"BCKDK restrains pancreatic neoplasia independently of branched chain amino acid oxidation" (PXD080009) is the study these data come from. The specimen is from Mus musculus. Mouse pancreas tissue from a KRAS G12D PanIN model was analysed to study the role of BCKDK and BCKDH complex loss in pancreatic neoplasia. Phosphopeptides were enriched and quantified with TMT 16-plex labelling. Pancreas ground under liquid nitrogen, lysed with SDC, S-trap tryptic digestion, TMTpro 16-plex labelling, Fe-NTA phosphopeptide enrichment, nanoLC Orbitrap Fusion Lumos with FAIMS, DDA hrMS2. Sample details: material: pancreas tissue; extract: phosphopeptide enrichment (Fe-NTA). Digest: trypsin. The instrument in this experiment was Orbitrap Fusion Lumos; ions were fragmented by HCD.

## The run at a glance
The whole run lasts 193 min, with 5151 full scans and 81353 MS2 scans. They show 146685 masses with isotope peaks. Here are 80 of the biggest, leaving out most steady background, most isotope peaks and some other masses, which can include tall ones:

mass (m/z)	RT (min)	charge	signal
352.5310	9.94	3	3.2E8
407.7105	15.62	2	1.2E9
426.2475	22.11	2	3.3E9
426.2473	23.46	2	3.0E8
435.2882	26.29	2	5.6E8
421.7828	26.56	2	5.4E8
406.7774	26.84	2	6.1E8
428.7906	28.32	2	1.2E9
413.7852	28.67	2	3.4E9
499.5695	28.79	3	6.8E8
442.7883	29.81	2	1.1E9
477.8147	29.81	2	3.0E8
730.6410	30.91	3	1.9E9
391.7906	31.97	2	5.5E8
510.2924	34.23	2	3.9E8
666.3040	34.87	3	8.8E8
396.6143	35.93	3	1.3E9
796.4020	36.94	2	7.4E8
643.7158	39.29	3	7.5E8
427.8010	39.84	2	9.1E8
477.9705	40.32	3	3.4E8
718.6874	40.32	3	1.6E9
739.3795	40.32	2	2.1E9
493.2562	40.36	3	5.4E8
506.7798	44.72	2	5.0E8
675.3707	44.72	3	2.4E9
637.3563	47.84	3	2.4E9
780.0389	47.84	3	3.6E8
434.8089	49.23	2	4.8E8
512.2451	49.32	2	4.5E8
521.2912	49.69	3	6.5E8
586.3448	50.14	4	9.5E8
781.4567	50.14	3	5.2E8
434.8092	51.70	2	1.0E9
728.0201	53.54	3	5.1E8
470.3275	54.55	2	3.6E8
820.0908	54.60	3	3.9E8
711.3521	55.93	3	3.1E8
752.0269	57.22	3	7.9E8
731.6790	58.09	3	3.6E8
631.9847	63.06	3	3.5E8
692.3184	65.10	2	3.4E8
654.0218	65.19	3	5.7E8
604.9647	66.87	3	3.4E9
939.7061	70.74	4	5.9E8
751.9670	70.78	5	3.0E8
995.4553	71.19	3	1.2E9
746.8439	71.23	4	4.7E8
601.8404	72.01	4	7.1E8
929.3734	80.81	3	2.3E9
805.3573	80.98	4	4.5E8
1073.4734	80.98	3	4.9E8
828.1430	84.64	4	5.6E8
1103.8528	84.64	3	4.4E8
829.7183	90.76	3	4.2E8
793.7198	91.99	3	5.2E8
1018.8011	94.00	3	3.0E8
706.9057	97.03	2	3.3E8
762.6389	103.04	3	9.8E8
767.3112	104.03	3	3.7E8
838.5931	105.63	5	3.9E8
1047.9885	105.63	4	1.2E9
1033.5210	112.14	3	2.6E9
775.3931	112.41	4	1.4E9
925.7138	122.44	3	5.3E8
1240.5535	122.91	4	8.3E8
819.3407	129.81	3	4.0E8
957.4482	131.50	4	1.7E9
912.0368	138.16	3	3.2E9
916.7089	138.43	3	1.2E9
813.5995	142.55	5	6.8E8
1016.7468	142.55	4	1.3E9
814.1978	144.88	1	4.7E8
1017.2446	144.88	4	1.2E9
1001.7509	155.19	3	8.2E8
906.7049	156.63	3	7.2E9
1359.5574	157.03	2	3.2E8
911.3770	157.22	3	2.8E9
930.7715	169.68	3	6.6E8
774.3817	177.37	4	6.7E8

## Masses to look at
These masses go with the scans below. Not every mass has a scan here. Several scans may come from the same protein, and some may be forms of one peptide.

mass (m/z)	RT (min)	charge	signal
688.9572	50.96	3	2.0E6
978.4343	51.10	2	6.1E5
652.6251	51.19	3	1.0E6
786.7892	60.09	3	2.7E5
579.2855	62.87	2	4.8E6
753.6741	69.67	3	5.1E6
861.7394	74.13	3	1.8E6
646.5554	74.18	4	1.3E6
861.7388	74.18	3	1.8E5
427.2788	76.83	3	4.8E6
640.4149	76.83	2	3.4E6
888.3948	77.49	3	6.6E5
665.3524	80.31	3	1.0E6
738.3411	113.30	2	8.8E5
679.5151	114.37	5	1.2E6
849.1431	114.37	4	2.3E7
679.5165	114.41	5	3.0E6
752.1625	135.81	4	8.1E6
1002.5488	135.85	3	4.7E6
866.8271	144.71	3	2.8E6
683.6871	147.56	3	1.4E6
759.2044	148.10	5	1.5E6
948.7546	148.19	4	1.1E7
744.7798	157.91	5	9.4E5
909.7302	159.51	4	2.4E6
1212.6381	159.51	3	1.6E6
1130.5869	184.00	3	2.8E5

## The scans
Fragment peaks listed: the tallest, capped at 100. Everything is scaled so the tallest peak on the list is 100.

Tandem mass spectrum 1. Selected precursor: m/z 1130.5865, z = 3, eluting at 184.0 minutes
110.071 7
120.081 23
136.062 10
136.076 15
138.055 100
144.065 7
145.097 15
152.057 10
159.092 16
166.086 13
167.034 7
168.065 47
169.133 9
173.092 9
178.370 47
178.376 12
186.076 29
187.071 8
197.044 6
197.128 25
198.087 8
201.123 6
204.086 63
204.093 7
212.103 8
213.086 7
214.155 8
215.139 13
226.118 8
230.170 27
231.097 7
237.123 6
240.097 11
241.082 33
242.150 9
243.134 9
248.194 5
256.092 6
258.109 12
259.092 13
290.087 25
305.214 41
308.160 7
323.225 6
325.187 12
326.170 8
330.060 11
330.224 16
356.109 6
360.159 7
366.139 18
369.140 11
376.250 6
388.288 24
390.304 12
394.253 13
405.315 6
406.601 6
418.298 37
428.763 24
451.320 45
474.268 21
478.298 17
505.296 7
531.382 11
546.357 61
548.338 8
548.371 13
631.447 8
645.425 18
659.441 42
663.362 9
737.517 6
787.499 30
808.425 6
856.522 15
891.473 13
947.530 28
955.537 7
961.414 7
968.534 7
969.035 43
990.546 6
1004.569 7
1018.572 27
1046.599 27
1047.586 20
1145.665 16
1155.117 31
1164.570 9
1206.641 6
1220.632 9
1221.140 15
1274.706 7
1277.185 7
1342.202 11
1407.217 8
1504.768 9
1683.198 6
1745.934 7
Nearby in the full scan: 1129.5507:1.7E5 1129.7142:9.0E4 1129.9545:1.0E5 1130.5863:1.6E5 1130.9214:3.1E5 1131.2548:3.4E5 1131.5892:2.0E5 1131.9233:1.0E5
Labelled peaks:
- 166.086: y1 +F
- 237.123: y2 +A
- 418.298: b1 +(+304.21)-L
- 546.357: b2 +Q
- 659.441: b3 +I
- 787.499: b4 +Q
- 947.530: b5 +C(+57.02)
- 1046.599: b6 +V
- 1145.665: b7 +V
- 1274.706: b8 +E
- 1504.768: b10 +DD
- 969.035: b11(2+) +K(+304.21)
- 1018.572: b12(2+) +V
- 1155.117: b15(2+) +GTD
- 1220.632: b16(2+) +M
- 1277.185: b17(2+) +L
- 390.304: a1
- 631.447: a3
- 360.159: int DML
- 663.362: int DDK(+304.21)
- 120.081: imm F
- 305.214: intact tag
- 1221.140: b16(2+) iso1
Matches:
  (+304.21)-LQIQC(+57.02)VVEDDK(+304.21)VGTDMLEEQITAF | firm
From: Elongation factor 1-beta (Eef1b, O70251)

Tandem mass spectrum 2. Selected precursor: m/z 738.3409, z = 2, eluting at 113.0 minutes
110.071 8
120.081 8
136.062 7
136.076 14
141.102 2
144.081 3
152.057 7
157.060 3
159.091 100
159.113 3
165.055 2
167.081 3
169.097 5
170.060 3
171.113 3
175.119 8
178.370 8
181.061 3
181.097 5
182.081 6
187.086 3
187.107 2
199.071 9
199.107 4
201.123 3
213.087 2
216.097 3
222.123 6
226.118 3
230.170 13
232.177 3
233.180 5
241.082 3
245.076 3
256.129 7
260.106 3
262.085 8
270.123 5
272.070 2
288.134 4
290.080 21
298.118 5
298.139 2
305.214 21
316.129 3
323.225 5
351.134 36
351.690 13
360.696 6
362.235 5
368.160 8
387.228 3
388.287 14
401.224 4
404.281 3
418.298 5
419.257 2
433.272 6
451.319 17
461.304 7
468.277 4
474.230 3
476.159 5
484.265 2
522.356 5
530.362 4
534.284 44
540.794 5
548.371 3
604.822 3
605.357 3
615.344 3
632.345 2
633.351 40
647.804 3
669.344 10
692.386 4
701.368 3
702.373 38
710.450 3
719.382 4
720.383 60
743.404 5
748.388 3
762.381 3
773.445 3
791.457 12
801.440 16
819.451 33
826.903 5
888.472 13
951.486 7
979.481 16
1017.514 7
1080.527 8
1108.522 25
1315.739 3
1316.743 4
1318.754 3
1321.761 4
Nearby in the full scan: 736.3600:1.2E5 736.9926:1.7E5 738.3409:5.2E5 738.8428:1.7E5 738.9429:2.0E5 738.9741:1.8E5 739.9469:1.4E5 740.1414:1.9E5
Labelled peaks:
- 182.081: y1 +Y
- 368.160: y2 +W
- 362.235: b1 +(+304.21)-G
- 419.257: b2 +G
- 534.284: b3 +D
- 633.351: b4 +V
- 720.383: b5 +S
- 819.451: b6 +V
- 979.481: b7 +C(+57.02)
- 1108.522: b8 +E
- 615.344: b4-H2O
- 702.373: b5-H2O
- 801.440: b6-H2O
- 605.357: a4
- 692.386: a5
- 791.457: a6
- 951.486: a7
- 1080.527: a8
- 159.113: int VS-CO
- 169.097: int VS-H2O
- 187.107: int VS
- 260.106: int VC(+57.02)
- 262.085: int C(+57.02)E-CO
- 272.070: int C(+57.02)E-H2O
- 288.134: int EW-CO
- 290.080: int C(+57.02)E
- 298.118: int EW-H2O
- 316.129: int EW
- 476.159: int C(+57.02)EW
- 136.076: imm Y
- 159.091: imm W
- 305.214: intact tag
Matches:
  (+304.21)-GGDVSVC(+57.02)EWY | firm
From: Cytochrome c oxidase subunit 6B1 (Cox6b1, P56391)

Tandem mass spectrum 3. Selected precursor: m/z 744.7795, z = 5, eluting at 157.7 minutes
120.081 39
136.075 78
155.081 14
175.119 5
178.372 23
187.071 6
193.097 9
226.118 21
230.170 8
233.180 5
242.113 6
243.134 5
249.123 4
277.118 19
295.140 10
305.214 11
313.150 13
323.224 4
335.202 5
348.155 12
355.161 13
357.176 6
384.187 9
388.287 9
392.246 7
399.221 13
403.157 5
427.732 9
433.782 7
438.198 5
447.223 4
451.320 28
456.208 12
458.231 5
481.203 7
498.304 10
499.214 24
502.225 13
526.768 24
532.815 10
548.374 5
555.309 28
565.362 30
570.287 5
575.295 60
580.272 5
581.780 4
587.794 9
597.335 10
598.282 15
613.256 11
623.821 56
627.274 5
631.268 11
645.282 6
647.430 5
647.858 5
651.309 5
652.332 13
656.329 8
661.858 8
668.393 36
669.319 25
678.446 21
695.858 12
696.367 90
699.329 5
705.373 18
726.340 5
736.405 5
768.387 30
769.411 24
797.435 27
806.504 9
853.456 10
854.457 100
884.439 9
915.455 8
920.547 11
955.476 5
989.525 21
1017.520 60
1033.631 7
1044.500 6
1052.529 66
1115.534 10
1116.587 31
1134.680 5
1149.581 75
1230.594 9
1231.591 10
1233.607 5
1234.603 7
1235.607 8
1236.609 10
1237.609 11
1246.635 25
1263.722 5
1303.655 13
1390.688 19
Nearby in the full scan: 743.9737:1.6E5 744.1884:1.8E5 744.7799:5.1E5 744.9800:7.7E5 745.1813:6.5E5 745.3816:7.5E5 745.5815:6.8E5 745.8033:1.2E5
Labelled peaks:
- 175.119: y1 +R
- 656.329: y5
- 769.411: y6 +L
- 884.439: y7 +D
- 955.476: y8 +A
- 1052.529: y9 +P
- 526.768: y9(2+)
- 1149.581: y10 +P
- 575.295: y10(2+)
- 1246.635: y11 +P
- 623.821: y11(2+)
- 1303.655: y12 +G
- 652.332: y12(2+)
- 1390.688: y13 +S
- 392.246: b1 +(+304.21)-S
- 555.309: b2 +Y
- 668.393: b3 +I
- 797.435: b4 +E
- 854.457: b5 +G
- 1017.520: b6 +Y
- 1116.587: b7 +V
- 989.525: a6
- 155.081: int GP
- 187.071: int EG
- 242.113: int SGP
- 243.134: int IE
- 249.123: int FE-CO
- 277.118: int FE
- 295.140: int PSQ-H2O
- 313.150: int PSQ
- 348.155: int FEA
- 357.176: int ADVA
- 384.187: int PSQA
- 447.223: int YVPS
- 499.214: int PSQAD
- 598.282: int PSQADV
- 120.081: imm F
- 136.075: imm Y
- 305.214: intact tag
Matches:
  (+304.21)-SYIEGYVPSQADVAVFEAVSGPPPADLC(+57.02)HALR | firm
From: Elongation factor 1-beta (Eef1b, O70251)

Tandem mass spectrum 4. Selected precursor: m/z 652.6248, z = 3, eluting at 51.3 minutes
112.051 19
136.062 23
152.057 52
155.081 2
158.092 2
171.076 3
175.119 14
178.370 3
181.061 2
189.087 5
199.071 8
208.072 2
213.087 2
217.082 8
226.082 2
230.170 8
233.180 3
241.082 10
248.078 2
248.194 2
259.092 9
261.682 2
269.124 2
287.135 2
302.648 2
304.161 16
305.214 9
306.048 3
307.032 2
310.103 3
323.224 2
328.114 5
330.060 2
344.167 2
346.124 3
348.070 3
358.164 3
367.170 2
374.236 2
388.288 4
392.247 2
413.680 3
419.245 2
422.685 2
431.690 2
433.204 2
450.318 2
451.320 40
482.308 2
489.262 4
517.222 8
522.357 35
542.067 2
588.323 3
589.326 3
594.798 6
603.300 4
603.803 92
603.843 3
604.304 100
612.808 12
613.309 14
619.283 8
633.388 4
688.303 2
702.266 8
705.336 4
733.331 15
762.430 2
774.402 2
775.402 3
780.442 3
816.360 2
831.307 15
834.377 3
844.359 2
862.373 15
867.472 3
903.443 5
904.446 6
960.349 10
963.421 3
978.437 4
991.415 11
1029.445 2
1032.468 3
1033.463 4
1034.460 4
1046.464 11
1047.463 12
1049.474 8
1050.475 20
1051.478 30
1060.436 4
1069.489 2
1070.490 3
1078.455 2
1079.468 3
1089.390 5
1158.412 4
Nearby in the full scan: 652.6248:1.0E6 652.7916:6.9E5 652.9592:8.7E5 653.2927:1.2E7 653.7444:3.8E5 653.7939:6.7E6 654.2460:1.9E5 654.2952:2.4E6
Labelled peaks:
- 451.320: y1 +K(+304.21)
- 522.357: y2 +A
- 261.682: y2(2+)
- 780.442: y4 +EE
- 867.472: y5 +S
- 702.266: b3 +(+304.21)-S(+79.97)DD
- 831.307: b4 +E
- 960.349: b5 +E
- 1089.390: b6 +E
- 633.388: y3-H2O
- 762.430: y4-H2O
- 489.262: b2-H3PO4
- 733.331: b4-H3PO4
- 862.373: b5-H3PO4
- 991.415: b6-H3PO4
- 1078.455: b7-H3PO4
- 1158.412: b7-H2O
- 978.437: precursor(2+)
- 328.114: int EES-H2O
- 346.124: int EES
- 305.214: intact tag
- 1079.468: b7-H3PO4 iso1
Matches:
  (+304.21)-S(+79.97)DDEEESEEAK(+304.21) | firm
From: Elongation factor 1-beta (Eef1b, O70251)

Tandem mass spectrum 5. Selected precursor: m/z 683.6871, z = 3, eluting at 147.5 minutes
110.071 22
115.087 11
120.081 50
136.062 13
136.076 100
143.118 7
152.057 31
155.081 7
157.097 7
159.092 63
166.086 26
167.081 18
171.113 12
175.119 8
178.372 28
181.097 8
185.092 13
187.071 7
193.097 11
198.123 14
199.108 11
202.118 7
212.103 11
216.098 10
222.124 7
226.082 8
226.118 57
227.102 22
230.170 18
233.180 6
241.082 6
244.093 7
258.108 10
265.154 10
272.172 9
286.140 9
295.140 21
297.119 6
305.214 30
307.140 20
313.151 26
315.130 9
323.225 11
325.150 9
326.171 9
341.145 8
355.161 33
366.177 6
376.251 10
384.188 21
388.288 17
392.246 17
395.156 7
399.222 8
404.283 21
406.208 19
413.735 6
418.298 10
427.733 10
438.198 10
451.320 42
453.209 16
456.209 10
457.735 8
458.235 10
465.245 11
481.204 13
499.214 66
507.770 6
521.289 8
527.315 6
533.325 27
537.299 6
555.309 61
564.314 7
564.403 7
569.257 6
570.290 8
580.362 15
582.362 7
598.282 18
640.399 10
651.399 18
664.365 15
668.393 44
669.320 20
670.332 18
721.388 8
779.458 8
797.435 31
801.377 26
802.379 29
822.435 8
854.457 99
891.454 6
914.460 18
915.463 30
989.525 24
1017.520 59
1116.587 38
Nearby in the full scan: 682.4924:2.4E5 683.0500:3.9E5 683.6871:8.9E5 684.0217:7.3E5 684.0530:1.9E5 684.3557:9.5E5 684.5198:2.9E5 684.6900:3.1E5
Relative to scan 3, the neutral mass is about 1670.82 Da lighter. Shared peaks include that scan's b1, b2, b3, b4, b5, b6 and b7.
Labelled peaks:
- 166.086: y1 +F
- 265.154: y2 +V
- 392.246: b1 +(+304.21)-S
- 555.309: b2 +Y
- 668.393: b3 +I
- 797.435: b4 +E
- 854.457: b5 +G
- 1017.520: b6 +Y
- 1116.587: b7 +V
- 915.463: y9-H2O
- 537.299: b2-H2O
- 527.315: a2
- 640.399: a3
- 989.525: a6
- 286.140: int ADV
- 295.140: int PSQ-H2O
- 313.151: int PSQ
- 315.130: int QAD
- 384.188: int PSQA
- 499.214: int PSQAD
- 598.282: int PSQADV
- 120.081: imm F
- 136.076: imm Y
- 305.214: intact tag
Matches:
  (+304.21)-SYIEGYVPSQADVAVF | firm
From: Elongation factor 1-beta (Eef1b, O70251)

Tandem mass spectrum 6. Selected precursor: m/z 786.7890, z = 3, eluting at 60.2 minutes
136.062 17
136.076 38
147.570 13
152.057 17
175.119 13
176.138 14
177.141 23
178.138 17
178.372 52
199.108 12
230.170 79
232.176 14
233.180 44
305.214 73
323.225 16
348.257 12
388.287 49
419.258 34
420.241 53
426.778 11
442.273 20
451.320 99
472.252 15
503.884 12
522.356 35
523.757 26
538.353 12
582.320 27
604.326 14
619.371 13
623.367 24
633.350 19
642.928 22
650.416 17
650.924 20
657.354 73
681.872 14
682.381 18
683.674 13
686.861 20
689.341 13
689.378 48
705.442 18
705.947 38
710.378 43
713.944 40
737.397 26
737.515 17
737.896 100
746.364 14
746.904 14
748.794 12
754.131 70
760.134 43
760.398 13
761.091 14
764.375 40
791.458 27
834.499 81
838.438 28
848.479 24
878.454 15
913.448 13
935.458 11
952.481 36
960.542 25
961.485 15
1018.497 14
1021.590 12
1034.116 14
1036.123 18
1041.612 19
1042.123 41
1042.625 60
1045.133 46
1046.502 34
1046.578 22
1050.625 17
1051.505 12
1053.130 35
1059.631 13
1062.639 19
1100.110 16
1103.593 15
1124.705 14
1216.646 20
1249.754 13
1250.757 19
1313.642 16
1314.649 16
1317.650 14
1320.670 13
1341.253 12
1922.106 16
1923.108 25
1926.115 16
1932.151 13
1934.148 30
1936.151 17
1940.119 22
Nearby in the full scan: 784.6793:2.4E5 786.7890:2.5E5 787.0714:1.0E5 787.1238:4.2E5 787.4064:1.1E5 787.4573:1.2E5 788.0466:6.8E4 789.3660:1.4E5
Labelled peaks: nothing assigned
Matches: none found

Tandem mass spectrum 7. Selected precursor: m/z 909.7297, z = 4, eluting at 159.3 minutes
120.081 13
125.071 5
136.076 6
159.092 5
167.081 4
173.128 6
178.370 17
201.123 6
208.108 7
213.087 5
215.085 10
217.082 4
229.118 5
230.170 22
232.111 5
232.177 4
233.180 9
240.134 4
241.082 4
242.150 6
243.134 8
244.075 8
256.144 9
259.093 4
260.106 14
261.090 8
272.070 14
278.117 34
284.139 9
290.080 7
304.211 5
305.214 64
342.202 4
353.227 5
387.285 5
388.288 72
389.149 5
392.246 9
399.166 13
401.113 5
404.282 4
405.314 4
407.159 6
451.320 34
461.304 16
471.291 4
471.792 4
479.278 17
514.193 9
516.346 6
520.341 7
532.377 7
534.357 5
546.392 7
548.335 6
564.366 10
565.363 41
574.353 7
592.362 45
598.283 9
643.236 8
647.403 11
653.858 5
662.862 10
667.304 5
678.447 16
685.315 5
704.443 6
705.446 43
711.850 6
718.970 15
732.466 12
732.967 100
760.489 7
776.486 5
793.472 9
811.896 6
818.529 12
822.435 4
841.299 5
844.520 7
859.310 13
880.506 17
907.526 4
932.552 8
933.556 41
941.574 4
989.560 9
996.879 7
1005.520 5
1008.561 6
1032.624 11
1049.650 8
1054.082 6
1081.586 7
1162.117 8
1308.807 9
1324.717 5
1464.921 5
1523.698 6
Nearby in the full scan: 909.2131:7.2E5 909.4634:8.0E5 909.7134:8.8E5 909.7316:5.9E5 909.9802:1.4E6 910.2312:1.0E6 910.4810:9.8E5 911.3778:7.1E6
Labelled peaks:
- 278.117: y2 +C(+57.02)V
- 407.159: y3 +E
- 1081.586: y6 +K(+304.21)LE
- 392.246: b1 +(+304.21)-S
- 479.278: b2 +S
- 592.362: b3 +I
- 705.446: b4 +L
- 818.529: b5 +L
- 933.556: b6 +D
- 1032.624: b7 +V
- 1464.921: b8 +K(+304.21)
- 732.967: b8(2+)
- 989.560: b12(2+)
- 1054.082: b13(2+) +E
- 1162.117: b15(2+) +TD
- 260.106: y2-H2O
- 389.149: y3-H2O
- 574.353: b3-H2O
- 564.366: a3
- 342.202: int LLD
- 399.166: int PWD
- 514.193: int PWDD
- 643.236: int PWDDE
- 647.403: int DVK(+304.21)
- 760.489: int LDVK(+304.21)
- 776.486: int TK(+304.21)LE
- 159.092: imm W
- 305.214: intact tag
Matches:
  (+304.21)-SSILLDVK(+304.21)PWDDETDMTK(+304.21)LEEC(+57.02)V | firm
From: Elongation factor 1-beta (Eef1b, O70251)

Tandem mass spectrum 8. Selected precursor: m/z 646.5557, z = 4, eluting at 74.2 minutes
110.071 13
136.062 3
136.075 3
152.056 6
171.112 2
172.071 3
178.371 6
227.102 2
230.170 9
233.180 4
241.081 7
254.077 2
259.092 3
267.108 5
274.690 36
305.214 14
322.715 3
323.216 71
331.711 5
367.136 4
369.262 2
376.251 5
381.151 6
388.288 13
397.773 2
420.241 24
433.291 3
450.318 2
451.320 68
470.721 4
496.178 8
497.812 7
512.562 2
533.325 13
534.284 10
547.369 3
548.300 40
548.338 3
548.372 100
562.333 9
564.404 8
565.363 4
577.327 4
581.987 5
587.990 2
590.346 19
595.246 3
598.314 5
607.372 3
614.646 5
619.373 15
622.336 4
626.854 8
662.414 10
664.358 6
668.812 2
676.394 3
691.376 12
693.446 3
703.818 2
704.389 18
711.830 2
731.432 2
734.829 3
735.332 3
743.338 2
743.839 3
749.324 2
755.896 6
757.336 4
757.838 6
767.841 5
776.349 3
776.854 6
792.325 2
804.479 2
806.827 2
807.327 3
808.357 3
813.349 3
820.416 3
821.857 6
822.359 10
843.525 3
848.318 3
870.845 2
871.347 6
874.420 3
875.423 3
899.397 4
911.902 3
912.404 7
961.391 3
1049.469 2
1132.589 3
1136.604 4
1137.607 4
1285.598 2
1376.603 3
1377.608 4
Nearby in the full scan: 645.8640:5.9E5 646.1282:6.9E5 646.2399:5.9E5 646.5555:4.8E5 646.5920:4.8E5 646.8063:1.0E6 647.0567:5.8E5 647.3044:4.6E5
Labelled peaks:
- 451.320: y1 +K(+304.21)
- 548.372: y2 +P
- 274.690: y2(2+)
- 323.216: y3(2+) +P
- 843.525: y5 +PT
- 420.241: b1 +(+304.21)-D
- 533.325: b2 +L
- 590.346: b3 +G
- 704.389: b4 +N
- 870.845: b12(2+)
- 1376.603: b10-H3PO4
- 757.336: b11-H3PO4(2+)
- 821.857: b12-H3PO4(2+)
- 961.391: b14-NH3(2+)
- 676.394: a4
- 171.112: int LG
- 172.071: int GN
- 227.102: int EP
- 267.108: int HE
- 367.136: int DNH
- 381.151: int NHE
- 496.178: int DNHE
- 110.071: imm H
- 305.214: intact tag
- 757.838: b11-H3PO4(2+) iso1
- 822.359: b12-H3PO4(2+) iso1
- 1377.608: b10-H3PO4 iso1
Matches:
  (+304.21)-DLGNC(+57.02)S(+79.97)DVDNHEPTPPK(+304.21) | firm
From: G patch domain-containing protein 4 (Gpatch4, Q3TFK5)

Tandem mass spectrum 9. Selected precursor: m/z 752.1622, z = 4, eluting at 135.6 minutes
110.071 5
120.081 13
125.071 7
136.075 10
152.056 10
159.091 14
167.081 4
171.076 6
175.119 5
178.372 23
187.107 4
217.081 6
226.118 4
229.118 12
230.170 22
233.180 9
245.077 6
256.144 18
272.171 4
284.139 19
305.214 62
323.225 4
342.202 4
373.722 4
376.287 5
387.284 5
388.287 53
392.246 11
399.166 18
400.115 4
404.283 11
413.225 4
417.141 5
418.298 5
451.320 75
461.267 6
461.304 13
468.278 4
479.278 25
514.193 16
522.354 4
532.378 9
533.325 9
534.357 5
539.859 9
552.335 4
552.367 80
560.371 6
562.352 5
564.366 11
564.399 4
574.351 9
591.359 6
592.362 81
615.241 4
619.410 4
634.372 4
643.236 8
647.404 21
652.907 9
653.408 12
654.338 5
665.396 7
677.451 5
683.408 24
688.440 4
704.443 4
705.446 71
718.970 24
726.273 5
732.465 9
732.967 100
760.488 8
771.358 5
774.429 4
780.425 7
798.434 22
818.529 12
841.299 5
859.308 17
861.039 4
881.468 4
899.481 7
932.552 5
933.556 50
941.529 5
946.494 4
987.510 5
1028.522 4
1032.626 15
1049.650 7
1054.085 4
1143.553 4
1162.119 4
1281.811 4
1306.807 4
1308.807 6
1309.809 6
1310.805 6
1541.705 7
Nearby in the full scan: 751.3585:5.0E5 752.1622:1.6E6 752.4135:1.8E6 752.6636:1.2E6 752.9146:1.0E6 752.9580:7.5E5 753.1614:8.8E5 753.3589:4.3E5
Compared with scan 7, the neutral mass is about 630.27 Da lighter. Shared peaks include scan 7's b3, b4, b5, b6, b7, b8(2+), b13(2+) and b15(2+). Shifted by that mass: scan 7's y6 to 451.320 (y1 here).
Labelled peaks:
- 451.320: y1 +K(+304.21)
- 552.367: y2 +T
- 683.408: y3 +M
- 798.434: y4 +D
- 899.481: y5 +T
- 1028.522: y6 +E
- 1143.553: y7 +D
- 1541.705: y10 +PWD
- 771.358: y10(2+)
- 987.510: y11(2+) +K(+304.21)
- 392.246: b1 +(+304.21)-S
- 479.278: b2 +S
- 592.362: b3 +I
- 705.446: b4 +L
- 818.529: b5 +L
- 933.556: b6 +D
- 1032.626: b7 +V
- 732.967: b8(2+) +K(+304.21)
- 1054.085: b13(2+)
- 1162.119: b15(2+) +TD
- 534.357: y2-H2O
- 665.396: y3-H2O
- 780.425: y4-H2O
- 881.468: y5-H2O
- 461.267: b2-H2O
- 574.351: b3-H2O
- 564.366: a3
- 677.451: a4
- 217.081: int TD
- 229.118: int LD
- 245.077: int DE
- 256.144: int PW-CO
- 284.139: int PW
- 342.202: int LLD
- 399.166: int PWD
- 417.141: int WDD
- 514.193: int PWDD
- 532.378: int VK(+304.21)
- 643.236: int PWDDE
- 647.404: int DVK(+304.21)
- 760.488: int LDVK(+304.21)
- 159.091: imm W
- 305.214: intact tag
Matches:
  (+304.21)-SSILLDVK(+304.21)PWDDETDMTK(+304.21) | firm
From: Elongation factor 1-beta (Eef1b, O70251)

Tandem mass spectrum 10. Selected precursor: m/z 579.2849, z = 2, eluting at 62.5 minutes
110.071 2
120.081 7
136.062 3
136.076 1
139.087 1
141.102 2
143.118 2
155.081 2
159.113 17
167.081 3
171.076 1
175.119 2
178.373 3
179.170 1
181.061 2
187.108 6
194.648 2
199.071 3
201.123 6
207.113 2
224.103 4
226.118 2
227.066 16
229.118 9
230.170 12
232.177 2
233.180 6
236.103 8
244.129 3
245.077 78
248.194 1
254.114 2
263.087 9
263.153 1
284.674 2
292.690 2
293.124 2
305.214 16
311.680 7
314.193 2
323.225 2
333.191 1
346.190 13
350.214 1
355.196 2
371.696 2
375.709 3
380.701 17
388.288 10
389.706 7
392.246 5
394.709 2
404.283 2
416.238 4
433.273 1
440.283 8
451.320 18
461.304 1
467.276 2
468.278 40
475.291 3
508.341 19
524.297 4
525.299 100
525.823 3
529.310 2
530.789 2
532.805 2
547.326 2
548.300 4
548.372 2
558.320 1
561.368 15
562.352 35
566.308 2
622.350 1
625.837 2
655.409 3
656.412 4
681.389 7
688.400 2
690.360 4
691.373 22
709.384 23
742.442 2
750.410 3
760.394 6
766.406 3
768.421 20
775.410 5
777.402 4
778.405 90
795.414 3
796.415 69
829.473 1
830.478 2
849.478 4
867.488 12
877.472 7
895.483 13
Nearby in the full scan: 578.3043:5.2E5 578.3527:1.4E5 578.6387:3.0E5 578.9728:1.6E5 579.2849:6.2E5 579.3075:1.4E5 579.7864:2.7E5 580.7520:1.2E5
Labelled peaks:
- 263.087: y2 +ED
- 468.278: b1 +(+304.21)-Y
- 525.299: b2 +G
- 622.350: b3 +P
- 709.384: b4 +S
- 796.415: b5 +S
- 895.483: b6 +V
- 245.077: y2-H2O
- 691.373: b4-H2O
- 778.405: b5-H2O
- 877.472: b6-H2O
- 440.283: a1
- 681.389: a4
- 768.421: a5
- 867.488: a6
- 155.081: int GP
- 159.113: int SV-CO
- 187.108: int SV
- 201.123: int VE-CO
- 229.118: int VE
- 136.076: imm Y
- 305.214: intact tag
Matches:
  (+304.21)-YGPSSVED | firm
From: Elongation factor 1-beta (Eef1b, O70251)

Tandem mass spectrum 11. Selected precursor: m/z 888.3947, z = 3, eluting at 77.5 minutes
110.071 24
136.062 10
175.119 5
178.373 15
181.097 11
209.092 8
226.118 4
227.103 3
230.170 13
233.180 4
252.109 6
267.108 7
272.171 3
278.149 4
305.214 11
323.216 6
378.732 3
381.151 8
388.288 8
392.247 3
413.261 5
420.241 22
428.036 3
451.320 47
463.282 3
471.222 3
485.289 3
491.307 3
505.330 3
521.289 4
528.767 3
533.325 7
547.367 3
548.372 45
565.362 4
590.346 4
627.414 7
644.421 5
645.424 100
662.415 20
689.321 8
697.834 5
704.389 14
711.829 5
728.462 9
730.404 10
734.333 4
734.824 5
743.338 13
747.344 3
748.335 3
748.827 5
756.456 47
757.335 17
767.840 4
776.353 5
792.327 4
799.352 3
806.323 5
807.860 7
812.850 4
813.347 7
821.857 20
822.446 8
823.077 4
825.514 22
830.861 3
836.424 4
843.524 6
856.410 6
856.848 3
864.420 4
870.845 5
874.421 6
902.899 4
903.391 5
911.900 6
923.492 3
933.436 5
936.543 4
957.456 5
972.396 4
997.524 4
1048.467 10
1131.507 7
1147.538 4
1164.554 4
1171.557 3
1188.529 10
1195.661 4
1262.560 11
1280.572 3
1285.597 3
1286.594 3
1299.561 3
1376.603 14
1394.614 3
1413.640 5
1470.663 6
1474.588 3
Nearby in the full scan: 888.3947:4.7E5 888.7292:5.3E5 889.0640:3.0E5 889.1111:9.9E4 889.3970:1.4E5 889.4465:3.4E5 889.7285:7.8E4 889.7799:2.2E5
Relative to scan 8, this peptide measures about 79.97 Da heavier. Recurring here: scan 8's b1, b2, b3, b4, b12(2+), y1, y2 and y3(2+). Shifted by that mass: that scan's y5 to 923.492.
Labelled peaks:
- 451.320: y1 +K(+304.21)
- 548.372: y2 +P
- 645.424: y3 +P
- 323.216: y3(2+)
- 923.492: y5 +PT(+79.97)
- 420.241: b1 +(+304.21)-D
- 533.325: b2 +L
- 590.346: b3 +G
- 704.389: b4 +N
- 864.420: b5 +C(+57.02)
- 1474.588: b10
- 806.323: b11(2+) +H
- 870.845: b12(2+) +E
- 627.414: y3-H2O
- 728.462: y4-H3PO4
- 825.514: y5-H3PO4
- 413.261: y5-H3PO4(2+)
- 933.436: b6-H3PO4
- 1048.467: b7-H3PO4
- 1147.538: b8-H3PO4
- 1262.560: b9-H3PO4
- 1376.603: b10-H3PO4
- 757.335: b11-H3PO4(2+)
- 821.857: b12-H3PO4(2+)
- 392.247: a1
- 505.330: a2
- 836.424: a5
- 209.092: int EP-H2O
- 227.103: int EP
- 252.109: int NH
- 267.108: int HE
- 381.151: int NHE
- 110.071: imm H
- 305.214: intact tag
Matches:
  (+304.21)-DLGNC(+57.02)S(+79.97)DVDNHEPT(+79.97)PPK(+304.21) | firm
From: G patch domain-containing protein 4 (Gpatch4, Q3TFK5)

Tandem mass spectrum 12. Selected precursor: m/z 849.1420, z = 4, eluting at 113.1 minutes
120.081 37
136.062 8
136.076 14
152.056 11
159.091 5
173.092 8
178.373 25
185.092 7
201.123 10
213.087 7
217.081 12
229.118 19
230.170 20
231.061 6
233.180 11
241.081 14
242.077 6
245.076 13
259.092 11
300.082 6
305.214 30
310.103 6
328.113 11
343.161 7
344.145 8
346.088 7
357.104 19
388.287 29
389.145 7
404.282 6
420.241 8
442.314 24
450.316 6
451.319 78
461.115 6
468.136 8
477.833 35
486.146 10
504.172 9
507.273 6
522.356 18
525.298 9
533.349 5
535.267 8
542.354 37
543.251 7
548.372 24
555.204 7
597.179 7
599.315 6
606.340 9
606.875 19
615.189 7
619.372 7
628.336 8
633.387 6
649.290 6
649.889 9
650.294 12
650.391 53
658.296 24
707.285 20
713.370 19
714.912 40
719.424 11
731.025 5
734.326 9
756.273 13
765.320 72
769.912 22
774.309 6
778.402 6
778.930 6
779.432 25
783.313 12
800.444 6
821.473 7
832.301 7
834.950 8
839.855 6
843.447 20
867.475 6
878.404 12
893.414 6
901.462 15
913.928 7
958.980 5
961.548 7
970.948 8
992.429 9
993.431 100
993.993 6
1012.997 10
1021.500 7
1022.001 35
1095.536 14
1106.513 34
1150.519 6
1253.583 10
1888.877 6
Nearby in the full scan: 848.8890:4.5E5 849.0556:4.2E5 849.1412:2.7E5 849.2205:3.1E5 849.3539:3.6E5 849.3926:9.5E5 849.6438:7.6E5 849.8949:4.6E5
Labelled peaks:
- 451.319: y1 +K(+304.21)
- 442.314: y2(2+) +K(+304.21)
- 477.833: y3(2+) +A
- 542.354: y4(2+) +E
- 606.875: y5(2+) +E
- 650.391: y6(2+) +S
- 714.912: y7(2+) +E
- 779.432: y8(2+) +E
- 901.462: y10(2+) +DE
- 958.980: y11(2+) +D
- 420.241: b1 +(+304.21)-D
- 535.267: b2 +D
- 650.294: b3 +D
- 765.320: b4 +D
- 878.404: b5 +I
- 993.431: b6 +D
- 1106.513: b7 +L
- 1253.583: b8 +F
- 533.349: y4-H2O(2+)
- 834.950: y9-H2O(2+)
- 1022.001: y13-H3PO4(2+)
- 1095.536: y14-H3PO4(2+)
- 507.273: a2
- 201.123: int DI-CO
- 217.081: int ES
- 229.118: int DI
- 231.061: int DD
- 241.081: int EE-H2O
- 245.076: int DE
- 259.092: int EE
- 344.145: int DDI
- 346.088: int DDD
- 633.387: int EAK(+304.21)
- 120.081: imm F
- 305.214: intact tag
Matches:
  (+304.21)-DDDDIDLFGS(+79.97)DDEEESEEAK(+304.21)K(+304.21) | firm
From: Elongation factor 1-beta (Eef1b, O70251)

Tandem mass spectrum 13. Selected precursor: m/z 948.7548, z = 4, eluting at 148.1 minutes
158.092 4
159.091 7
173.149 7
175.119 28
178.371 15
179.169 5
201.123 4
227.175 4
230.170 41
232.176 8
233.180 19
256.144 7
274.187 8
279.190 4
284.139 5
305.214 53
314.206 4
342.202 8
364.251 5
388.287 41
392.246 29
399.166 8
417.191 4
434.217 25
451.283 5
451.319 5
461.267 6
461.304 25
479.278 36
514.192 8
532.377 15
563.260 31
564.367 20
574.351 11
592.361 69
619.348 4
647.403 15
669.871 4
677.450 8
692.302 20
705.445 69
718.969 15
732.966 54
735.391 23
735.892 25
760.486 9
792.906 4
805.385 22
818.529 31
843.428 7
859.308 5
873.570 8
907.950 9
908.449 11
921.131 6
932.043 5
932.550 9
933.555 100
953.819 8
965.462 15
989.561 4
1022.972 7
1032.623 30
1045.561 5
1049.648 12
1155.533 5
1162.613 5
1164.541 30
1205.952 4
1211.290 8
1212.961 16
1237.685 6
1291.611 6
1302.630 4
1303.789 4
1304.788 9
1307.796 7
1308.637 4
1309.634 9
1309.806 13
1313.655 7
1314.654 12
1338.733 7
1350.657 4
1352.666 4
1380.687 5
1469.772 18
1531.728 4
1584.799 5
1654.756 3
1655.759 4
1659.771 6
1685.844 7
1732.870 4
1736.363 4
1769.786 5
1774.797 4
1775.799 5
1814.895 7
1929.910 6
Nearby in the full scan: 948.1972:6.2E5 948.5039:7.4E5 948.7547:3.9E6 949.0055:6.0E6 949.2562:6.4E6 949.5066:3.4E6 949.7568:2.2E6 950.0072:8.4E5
Against scan 7, this peptide measures about 156.10 Da heavier. Recurring here: that scan's b2, b3, b4, b5, b6, b7, b8(2+) and b12(2+). Shifted by that mass: that scan's y2 to 434.217 (y3 here), y3 to 563.260 (y4 here), y6 to 1237.685 (y7 here).
Labelled peaks:
- 175.119: y1 +R
- 274.187: y2 +V
- 434.217: y3 +C(+57.02)
- 563.260: y4 +E
- 692.302: y5 +E
- 805.385: y6 +L
- 1237.685: y7 +K(+304.21)
- 619.348: y7(2+)
- 1338.733: y8 +T
- 669.871: y8(2+)
- 1469.772: y9 +M
- 735.391: y9(2+)
- 1584.799: y10 +D
- 792.906: y10(2+)
- 1685.844: y11 +T
- 843.428: y11(2+)
- 1814.895: y12 +E
- 907.950: y12(2+)
- 1929.910: y13 +D
- 965.462: y13(2+)
- 1022.972: y14(2+) +D
- 1164.541: y16(2+) +PW
- 1380.687: y17(2+) +K(+304.21)
- 953.819: y18(3+) +V
- 392.246: b1 +(+304.21)-S
- 479.278: b2 +S
- 592.361: b3 +I
- 705.445: b4 +L
- 818.529: b5 +L
- 933.555: b6 +D
- 1032.623: b7 +V
- 732.966: b8(2+) +K(+304.21)
- 932.043: b11(2+) +PWD
- 989.561: b12(2+) +D
- 158.092: y1-NH3
- 417.191: y3-NH3
- 1155.533: y16-H2O(2+)
- 461.267: b2-H2O
- 574.351: b3-H2O
- 1045.561: b13-NH3(2+)
- 364.251: a1
- 451.283: a2
- 564.367: a3
- 677.450: a4
- 201.123: int SI
- 227.175: int IL
- 256.144: int PW-CO
- 284.139: int PW
- 314.206: int SIL
- 342.202: int LLD
- 399.166: int PWD
- 514.192: int PWDD
- 532.377: int VK(+304.21)
- 647.403: int DVK(+304.21)
- 760.486: int LDVK(+304.21)
- 159.091: imm W
- 305.214: intact tag
- 735.892: y9(2+) iso1
- 908.449: y12(2+) iso1
- 932.550: b11(2+) iso1
Matches:
  (+304.21)-SSILLDVK(+304.21)PWDDETDMTK(+304.21)LEEC(+57.02)VR | firm
From: Elongation factor 1-beta (Eef1b, O70251)

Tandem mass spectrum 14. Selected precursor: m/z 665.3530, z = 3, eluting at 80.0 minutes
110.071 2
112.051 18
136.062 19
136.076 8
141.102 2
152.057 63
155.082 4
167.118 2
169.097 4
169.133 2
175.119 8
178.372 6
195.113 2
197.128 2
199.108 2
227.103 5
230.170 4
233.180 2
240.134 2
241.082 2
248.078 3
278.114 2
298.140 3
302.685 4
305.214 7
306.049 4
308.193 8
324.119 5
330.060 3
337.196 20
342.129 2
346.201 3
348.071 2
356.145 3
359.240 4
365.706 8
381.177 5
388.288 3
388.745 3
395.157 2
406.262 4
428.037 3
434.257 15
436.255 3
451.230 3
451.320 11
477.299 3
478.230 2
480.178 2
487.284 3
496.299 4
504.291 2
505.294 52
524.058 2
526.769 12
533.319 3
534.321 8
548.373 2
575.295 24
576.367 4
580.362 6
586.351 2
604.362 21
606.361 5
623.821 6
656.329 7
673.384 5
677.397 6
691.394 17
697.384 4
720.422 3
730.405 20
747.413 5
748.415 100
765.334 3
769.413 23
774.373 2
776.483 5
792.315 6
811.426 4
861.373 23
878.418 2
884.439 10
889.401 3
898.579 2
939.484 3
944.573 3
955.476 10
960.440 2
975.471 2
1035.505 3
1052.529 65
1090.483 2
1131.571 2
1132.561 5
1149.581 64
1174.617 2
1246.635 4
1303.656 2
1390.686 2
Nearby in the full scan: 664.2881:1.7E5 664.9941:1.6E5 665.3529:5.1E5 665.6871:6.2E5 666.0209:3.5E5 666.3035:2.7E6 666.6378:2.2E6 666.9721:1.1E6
Against scan 3, this peptide measures about 1725.82 Da lighter. Recurring here: that scan's y9, y9(2+), y10, y10(2+), y11, y11(2+), y12 and y13.
Labelled peaks:
- 175.119: y1 +R
- 359.240: y3 +AL
- 496.299: y4 +H
- 656.329: y5 +C(+57.02)
- 769.413: y6 +L
- 884.439: y7 +D
- 955.476: y8 +A
- 1052.529: y9 +P
- 526.769: y9(2+)
- 1149.581: y10 +P
- 575.295: y10(2+)
- 1246.635: y11 +P
- 623.821: y11(2+)
- 1303.656: y12 +G
- 1390.686: y13 +S
- 434.257: b1 +(+304.21)-E
- 505.294: b2 +A
- 604.362: b3 +V
- 691.394: b4 +S
- 748.415: b5 +G
- 1035.505: y9-NH3
- 1131.571: y10-H2O
- 1132.561: y10-NH3
- 487.284: b2-H2O
- 586.351: b3-H2O
- 673.384: b4-H2O
- 730.405: b5-H2O
- 406.262: a1
- 477.299: a2
- 576.367: a3
- 720.422: a5
- 141.102: int PA-CO
- 155.082: int GP
- 167.118: int PP-CO
- 169.097: int PA
- 195.113: int PP
- 381.177: int PPAD
- 478.230: int PPPAD
- 110.071: imm H
- 305.214: intact tag
Matches:
  (+304.21)-EAVSGPPPADLC(+57.02)HALR | firm
From: Elongation factor 1-beta (Eef1b, O70251)

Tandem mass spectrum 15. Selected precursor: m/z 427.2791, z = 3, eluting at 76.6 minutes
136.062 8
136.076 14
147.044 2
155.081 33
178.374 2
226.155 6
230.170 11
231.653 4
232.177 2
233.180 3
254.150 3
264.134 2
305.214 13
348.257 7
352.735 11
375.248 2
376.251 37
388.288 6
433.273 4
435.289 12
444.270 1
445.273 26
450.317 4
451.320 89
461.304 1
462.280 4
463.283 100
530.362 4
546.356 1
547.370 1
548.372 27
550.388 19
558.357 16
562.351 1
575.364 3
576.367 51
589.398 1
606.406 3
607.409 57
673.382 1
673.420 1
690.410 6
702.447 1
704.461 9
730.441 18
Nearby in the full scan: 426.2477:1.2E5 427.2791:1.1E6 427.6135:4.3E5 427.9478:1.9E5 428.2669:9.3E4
Labelled peaks:
- 451.320: y1 +K(+304.21)
- 550.388: y2 +V
- 607.409: y3 +G
- 704.461: y4 +P
- 352.735: y4(2+)
- 376.251: b1 +(+304.21)-A
- 463.283: b2 +S
- 576.367: b3 +L
- 673.420: b4 +P
- 730.441: b5 +G
- 589.398: y3-H2O
- 445.273: b2-H2O
- 558.357: b3-H2O
- 348.257: a1
- 435.289: a2
- 548.372: a3
- 702.447: a5
- 155.081: int PG
- 254.150: int PGV
- 305.214: intact tag
Matches:
  (+304.21)-ASLPGVK(+304.21) | good
From: Elongation factor 1-beta (Eef1b, O70251)

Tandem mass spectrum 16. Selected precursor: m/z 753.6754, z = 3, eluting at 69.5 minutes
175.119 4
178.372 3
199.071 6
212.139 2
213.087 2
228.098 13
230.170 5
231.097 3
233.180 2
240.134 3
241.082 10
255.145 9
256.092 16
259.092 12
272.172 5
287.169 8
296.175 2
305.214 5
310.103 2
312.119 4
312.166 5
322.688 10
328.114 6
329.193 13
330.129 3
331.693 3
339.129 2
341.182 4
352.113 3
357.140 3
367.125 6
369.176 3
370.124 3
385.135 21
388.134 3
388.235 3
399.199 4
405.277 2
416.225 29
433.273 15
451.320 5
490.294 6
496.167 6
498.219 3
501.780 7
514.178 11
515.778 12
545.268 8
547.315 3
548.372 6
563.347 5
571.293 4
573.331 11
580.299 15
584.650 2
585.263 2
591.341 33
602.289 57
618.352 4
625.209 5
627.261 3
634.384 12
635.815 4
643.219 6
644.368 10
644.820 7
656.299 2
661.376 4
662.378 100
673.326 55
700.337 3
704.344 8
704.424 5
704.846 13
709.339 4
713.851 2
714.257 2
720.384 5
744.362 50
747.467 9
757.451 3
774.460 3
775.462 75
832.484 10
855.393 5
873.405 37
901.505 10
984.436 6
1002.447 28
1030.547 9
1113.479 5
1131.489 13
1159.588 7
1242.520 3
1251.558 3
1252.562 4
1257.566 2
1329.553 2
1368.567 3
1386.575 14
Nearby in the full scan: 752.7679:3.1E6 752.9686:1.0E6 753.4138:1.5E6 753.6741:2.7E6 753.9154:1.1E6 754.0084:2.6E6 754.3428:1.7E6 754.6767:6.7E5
Labelled peaks:
- 175.119: y1 +R
- 272.172: y2 +P
- 329.193: y3 +G
- 416.225: y4 +S
- 545.268: y5 +E
- 602.289: y6 +G
- 673.326: y7 +A
- 744.362: y8 +A
- 873.405: y9 +E
- 1002.447: y10 +E
- 1131.489: y11 +E
- 433.273: b1 +(+304.21)-Q
- 490.294: b2 +G
- 591.341: b3 +T
- 662.378: b4 +A
- 775.462: b5 +I
- 832.484: b6 +G
- 1257.566: b9 +S(+79.97)EE
- 255.145: y2-NH3
- 312.166: y3-NH3
- 399.199: y4-NH3
- 585.263: y6-NH3
- 656.299: y7-NH3
- 855.393: y9-H2O
- 984.436: y10-H2O
- 1113.479: y11-H2O
- 1242.520: y12-H2O
- 1329.553: y13-H3PO4
- 1386.575: y14-H3PO4
- 573.331: b3-H2O
- 644.368: b4-H2O
- 757.451: b5-H2O
- 901.505: b7-H3PO4
- 1030.547: b8-H3PO4
- 1159.588: b9-H3PO4
- 405.277: a1
- 563.347: a3
- 634.384: a4
- 747.467: a5
- 231.097: int EE-CO
- 241.082: int EE-H2O
- 259.092: int EE
- 312.119: int EEA-H2O
- 330.129: int EEA
- 370.124: int EEE-H2O
- 388.134: int EEE
- 305.214: intact tag
Matches:
  (+304.21)-QGTAIGS(+79.97)EEEEAAGESGPR | firm
From: G patch domain-containing protein 4 (Gpatch4, Q3TFK5)

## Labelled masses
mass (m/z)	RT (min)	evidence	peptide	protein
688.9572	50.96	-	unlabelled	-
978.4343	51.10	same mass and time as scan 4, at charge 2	(+304.21)-S(+79.97)DDEEESEEAK(+304.21)	Eef1b
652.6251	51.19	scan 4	(+304.21)-S(+79.97)DDEEESEEAK(+304.21)	Eef1b
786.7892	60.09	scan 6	unlabelled	-
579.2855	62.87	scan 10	(+304.21)-YGPSSVED	Eef1b
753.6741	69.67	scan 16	(+304.21)-QGTAIGS(+79.97)EEEEAAGESGPR	Gpatch4
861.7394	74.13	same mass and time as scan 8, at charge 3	(+304.21)-DLGNC(+57.02)S(+79.97)DVDNHEPTPPK(+304.21)	Gpatch4
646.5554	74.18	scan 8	(+304.21)-DLGNC(+57.02)S(+79.97)DVDNHEPTPPK(+304.21)	Gpatch4
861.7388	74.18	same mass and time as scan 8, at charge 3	(+304.21)-DLGNC(+57.02)S(+79.97)DVDNHEPTPPK(+304.21)	Gpatch4
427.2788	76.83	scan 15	(+304.21)-ASLPGVK(+304.21)	Eef1b
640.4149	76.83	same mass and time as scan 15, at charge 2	(+304.21)-ASLPGVK(+304.21)	Eef1b
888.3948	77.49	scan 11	(+304.21)-DLGNC(+57.02)S(+79.97)DVDNHEPT(+79.97)PPK(+304.21)	Gpatch4
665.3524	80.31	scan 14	(+304.21)-EAVSGPPPADLC(+57.02)HALR	Eef1b
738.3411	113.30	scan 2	(+304.21)-GGDVSVC(+57.02)EWY	Cox6b1
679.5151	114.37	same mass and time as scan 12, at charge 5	(+304.21)-DDDDIDLFGS(+79.97)DDEEESEEAK(+304.21)K(+304.21)	Eef1b
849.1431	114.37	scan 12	(+304.21)-DDDDIDLFGS(+79.97)DDEEESEEAK(+304.21)K(+304.21)	Eef1b
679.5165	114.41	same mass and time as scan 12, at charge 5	(+304.21)-DDDDIDLFGS(+79.97)DDEEESEEAK(+304.21)K(+304.21)	Eef1b
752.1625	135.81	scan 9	(+304.21)-SSILLDVK(+304.21)PWDDETDMTK(+304.21)	Eef1b
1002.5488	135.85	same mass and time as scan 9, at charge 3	(+304.21)-SSILLDVK(+304.21)PWDDETDMTK(+304.21)	Eef1b
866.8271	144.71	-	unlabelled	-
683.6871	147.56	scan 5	(+304.21)-SYIEGYVPSQADVAVF	Eef1b
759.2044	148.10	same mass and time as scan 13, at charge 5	(+304.21)-SSILLDVK(+304.21)PWDDETDMTK(+304.21)LEEC(+57.02)VR	Eef1b
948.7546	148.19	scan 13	(+304.21)-SSILLDVK(+304.21)PWDDETDMTK(+304.21)LEEC(+57.02)VR	Eef1b
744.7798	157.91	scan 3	(+304.21)-SYIEGYVPSQADVAVFEAVSGPPPADLC(+57.02)HALR	Eef1b
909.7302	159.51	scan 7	(+304.21)-SSILLDVK(+304.21)PWDDETDMTK(+304.21)LEEC(+57.02)V	Eef1b
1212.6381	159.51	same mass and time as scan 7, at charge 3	(+304.21)-SSILLDVK(+304.21)PWDDETDMTK(+304.21)LEEC(+57.02)V	Eef1b
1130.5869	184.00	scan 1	(+304.21)-LQIQC(+57.02)VVEDDK(+304.21)VGTDMLEEQITAF	Eef1b

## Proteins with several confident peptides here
- Scans 1, 3, 4, 5, 7, 9, 10, 12, 13, 14 and 15: 11 peptides of Elongation factor 1-beta (Eef1b, O70251). These scans cover residues 23-54, 67-73, 79-86, 97-117, 140-163 and 187-210 of its 225 residues.
- Scans 8, 11 and 16: 2 peptides of G patch domain-containing protein 4 (Gpatch4, Q3TFK5). These scans cover residues 125-141 and 252-270 of its 415 residues.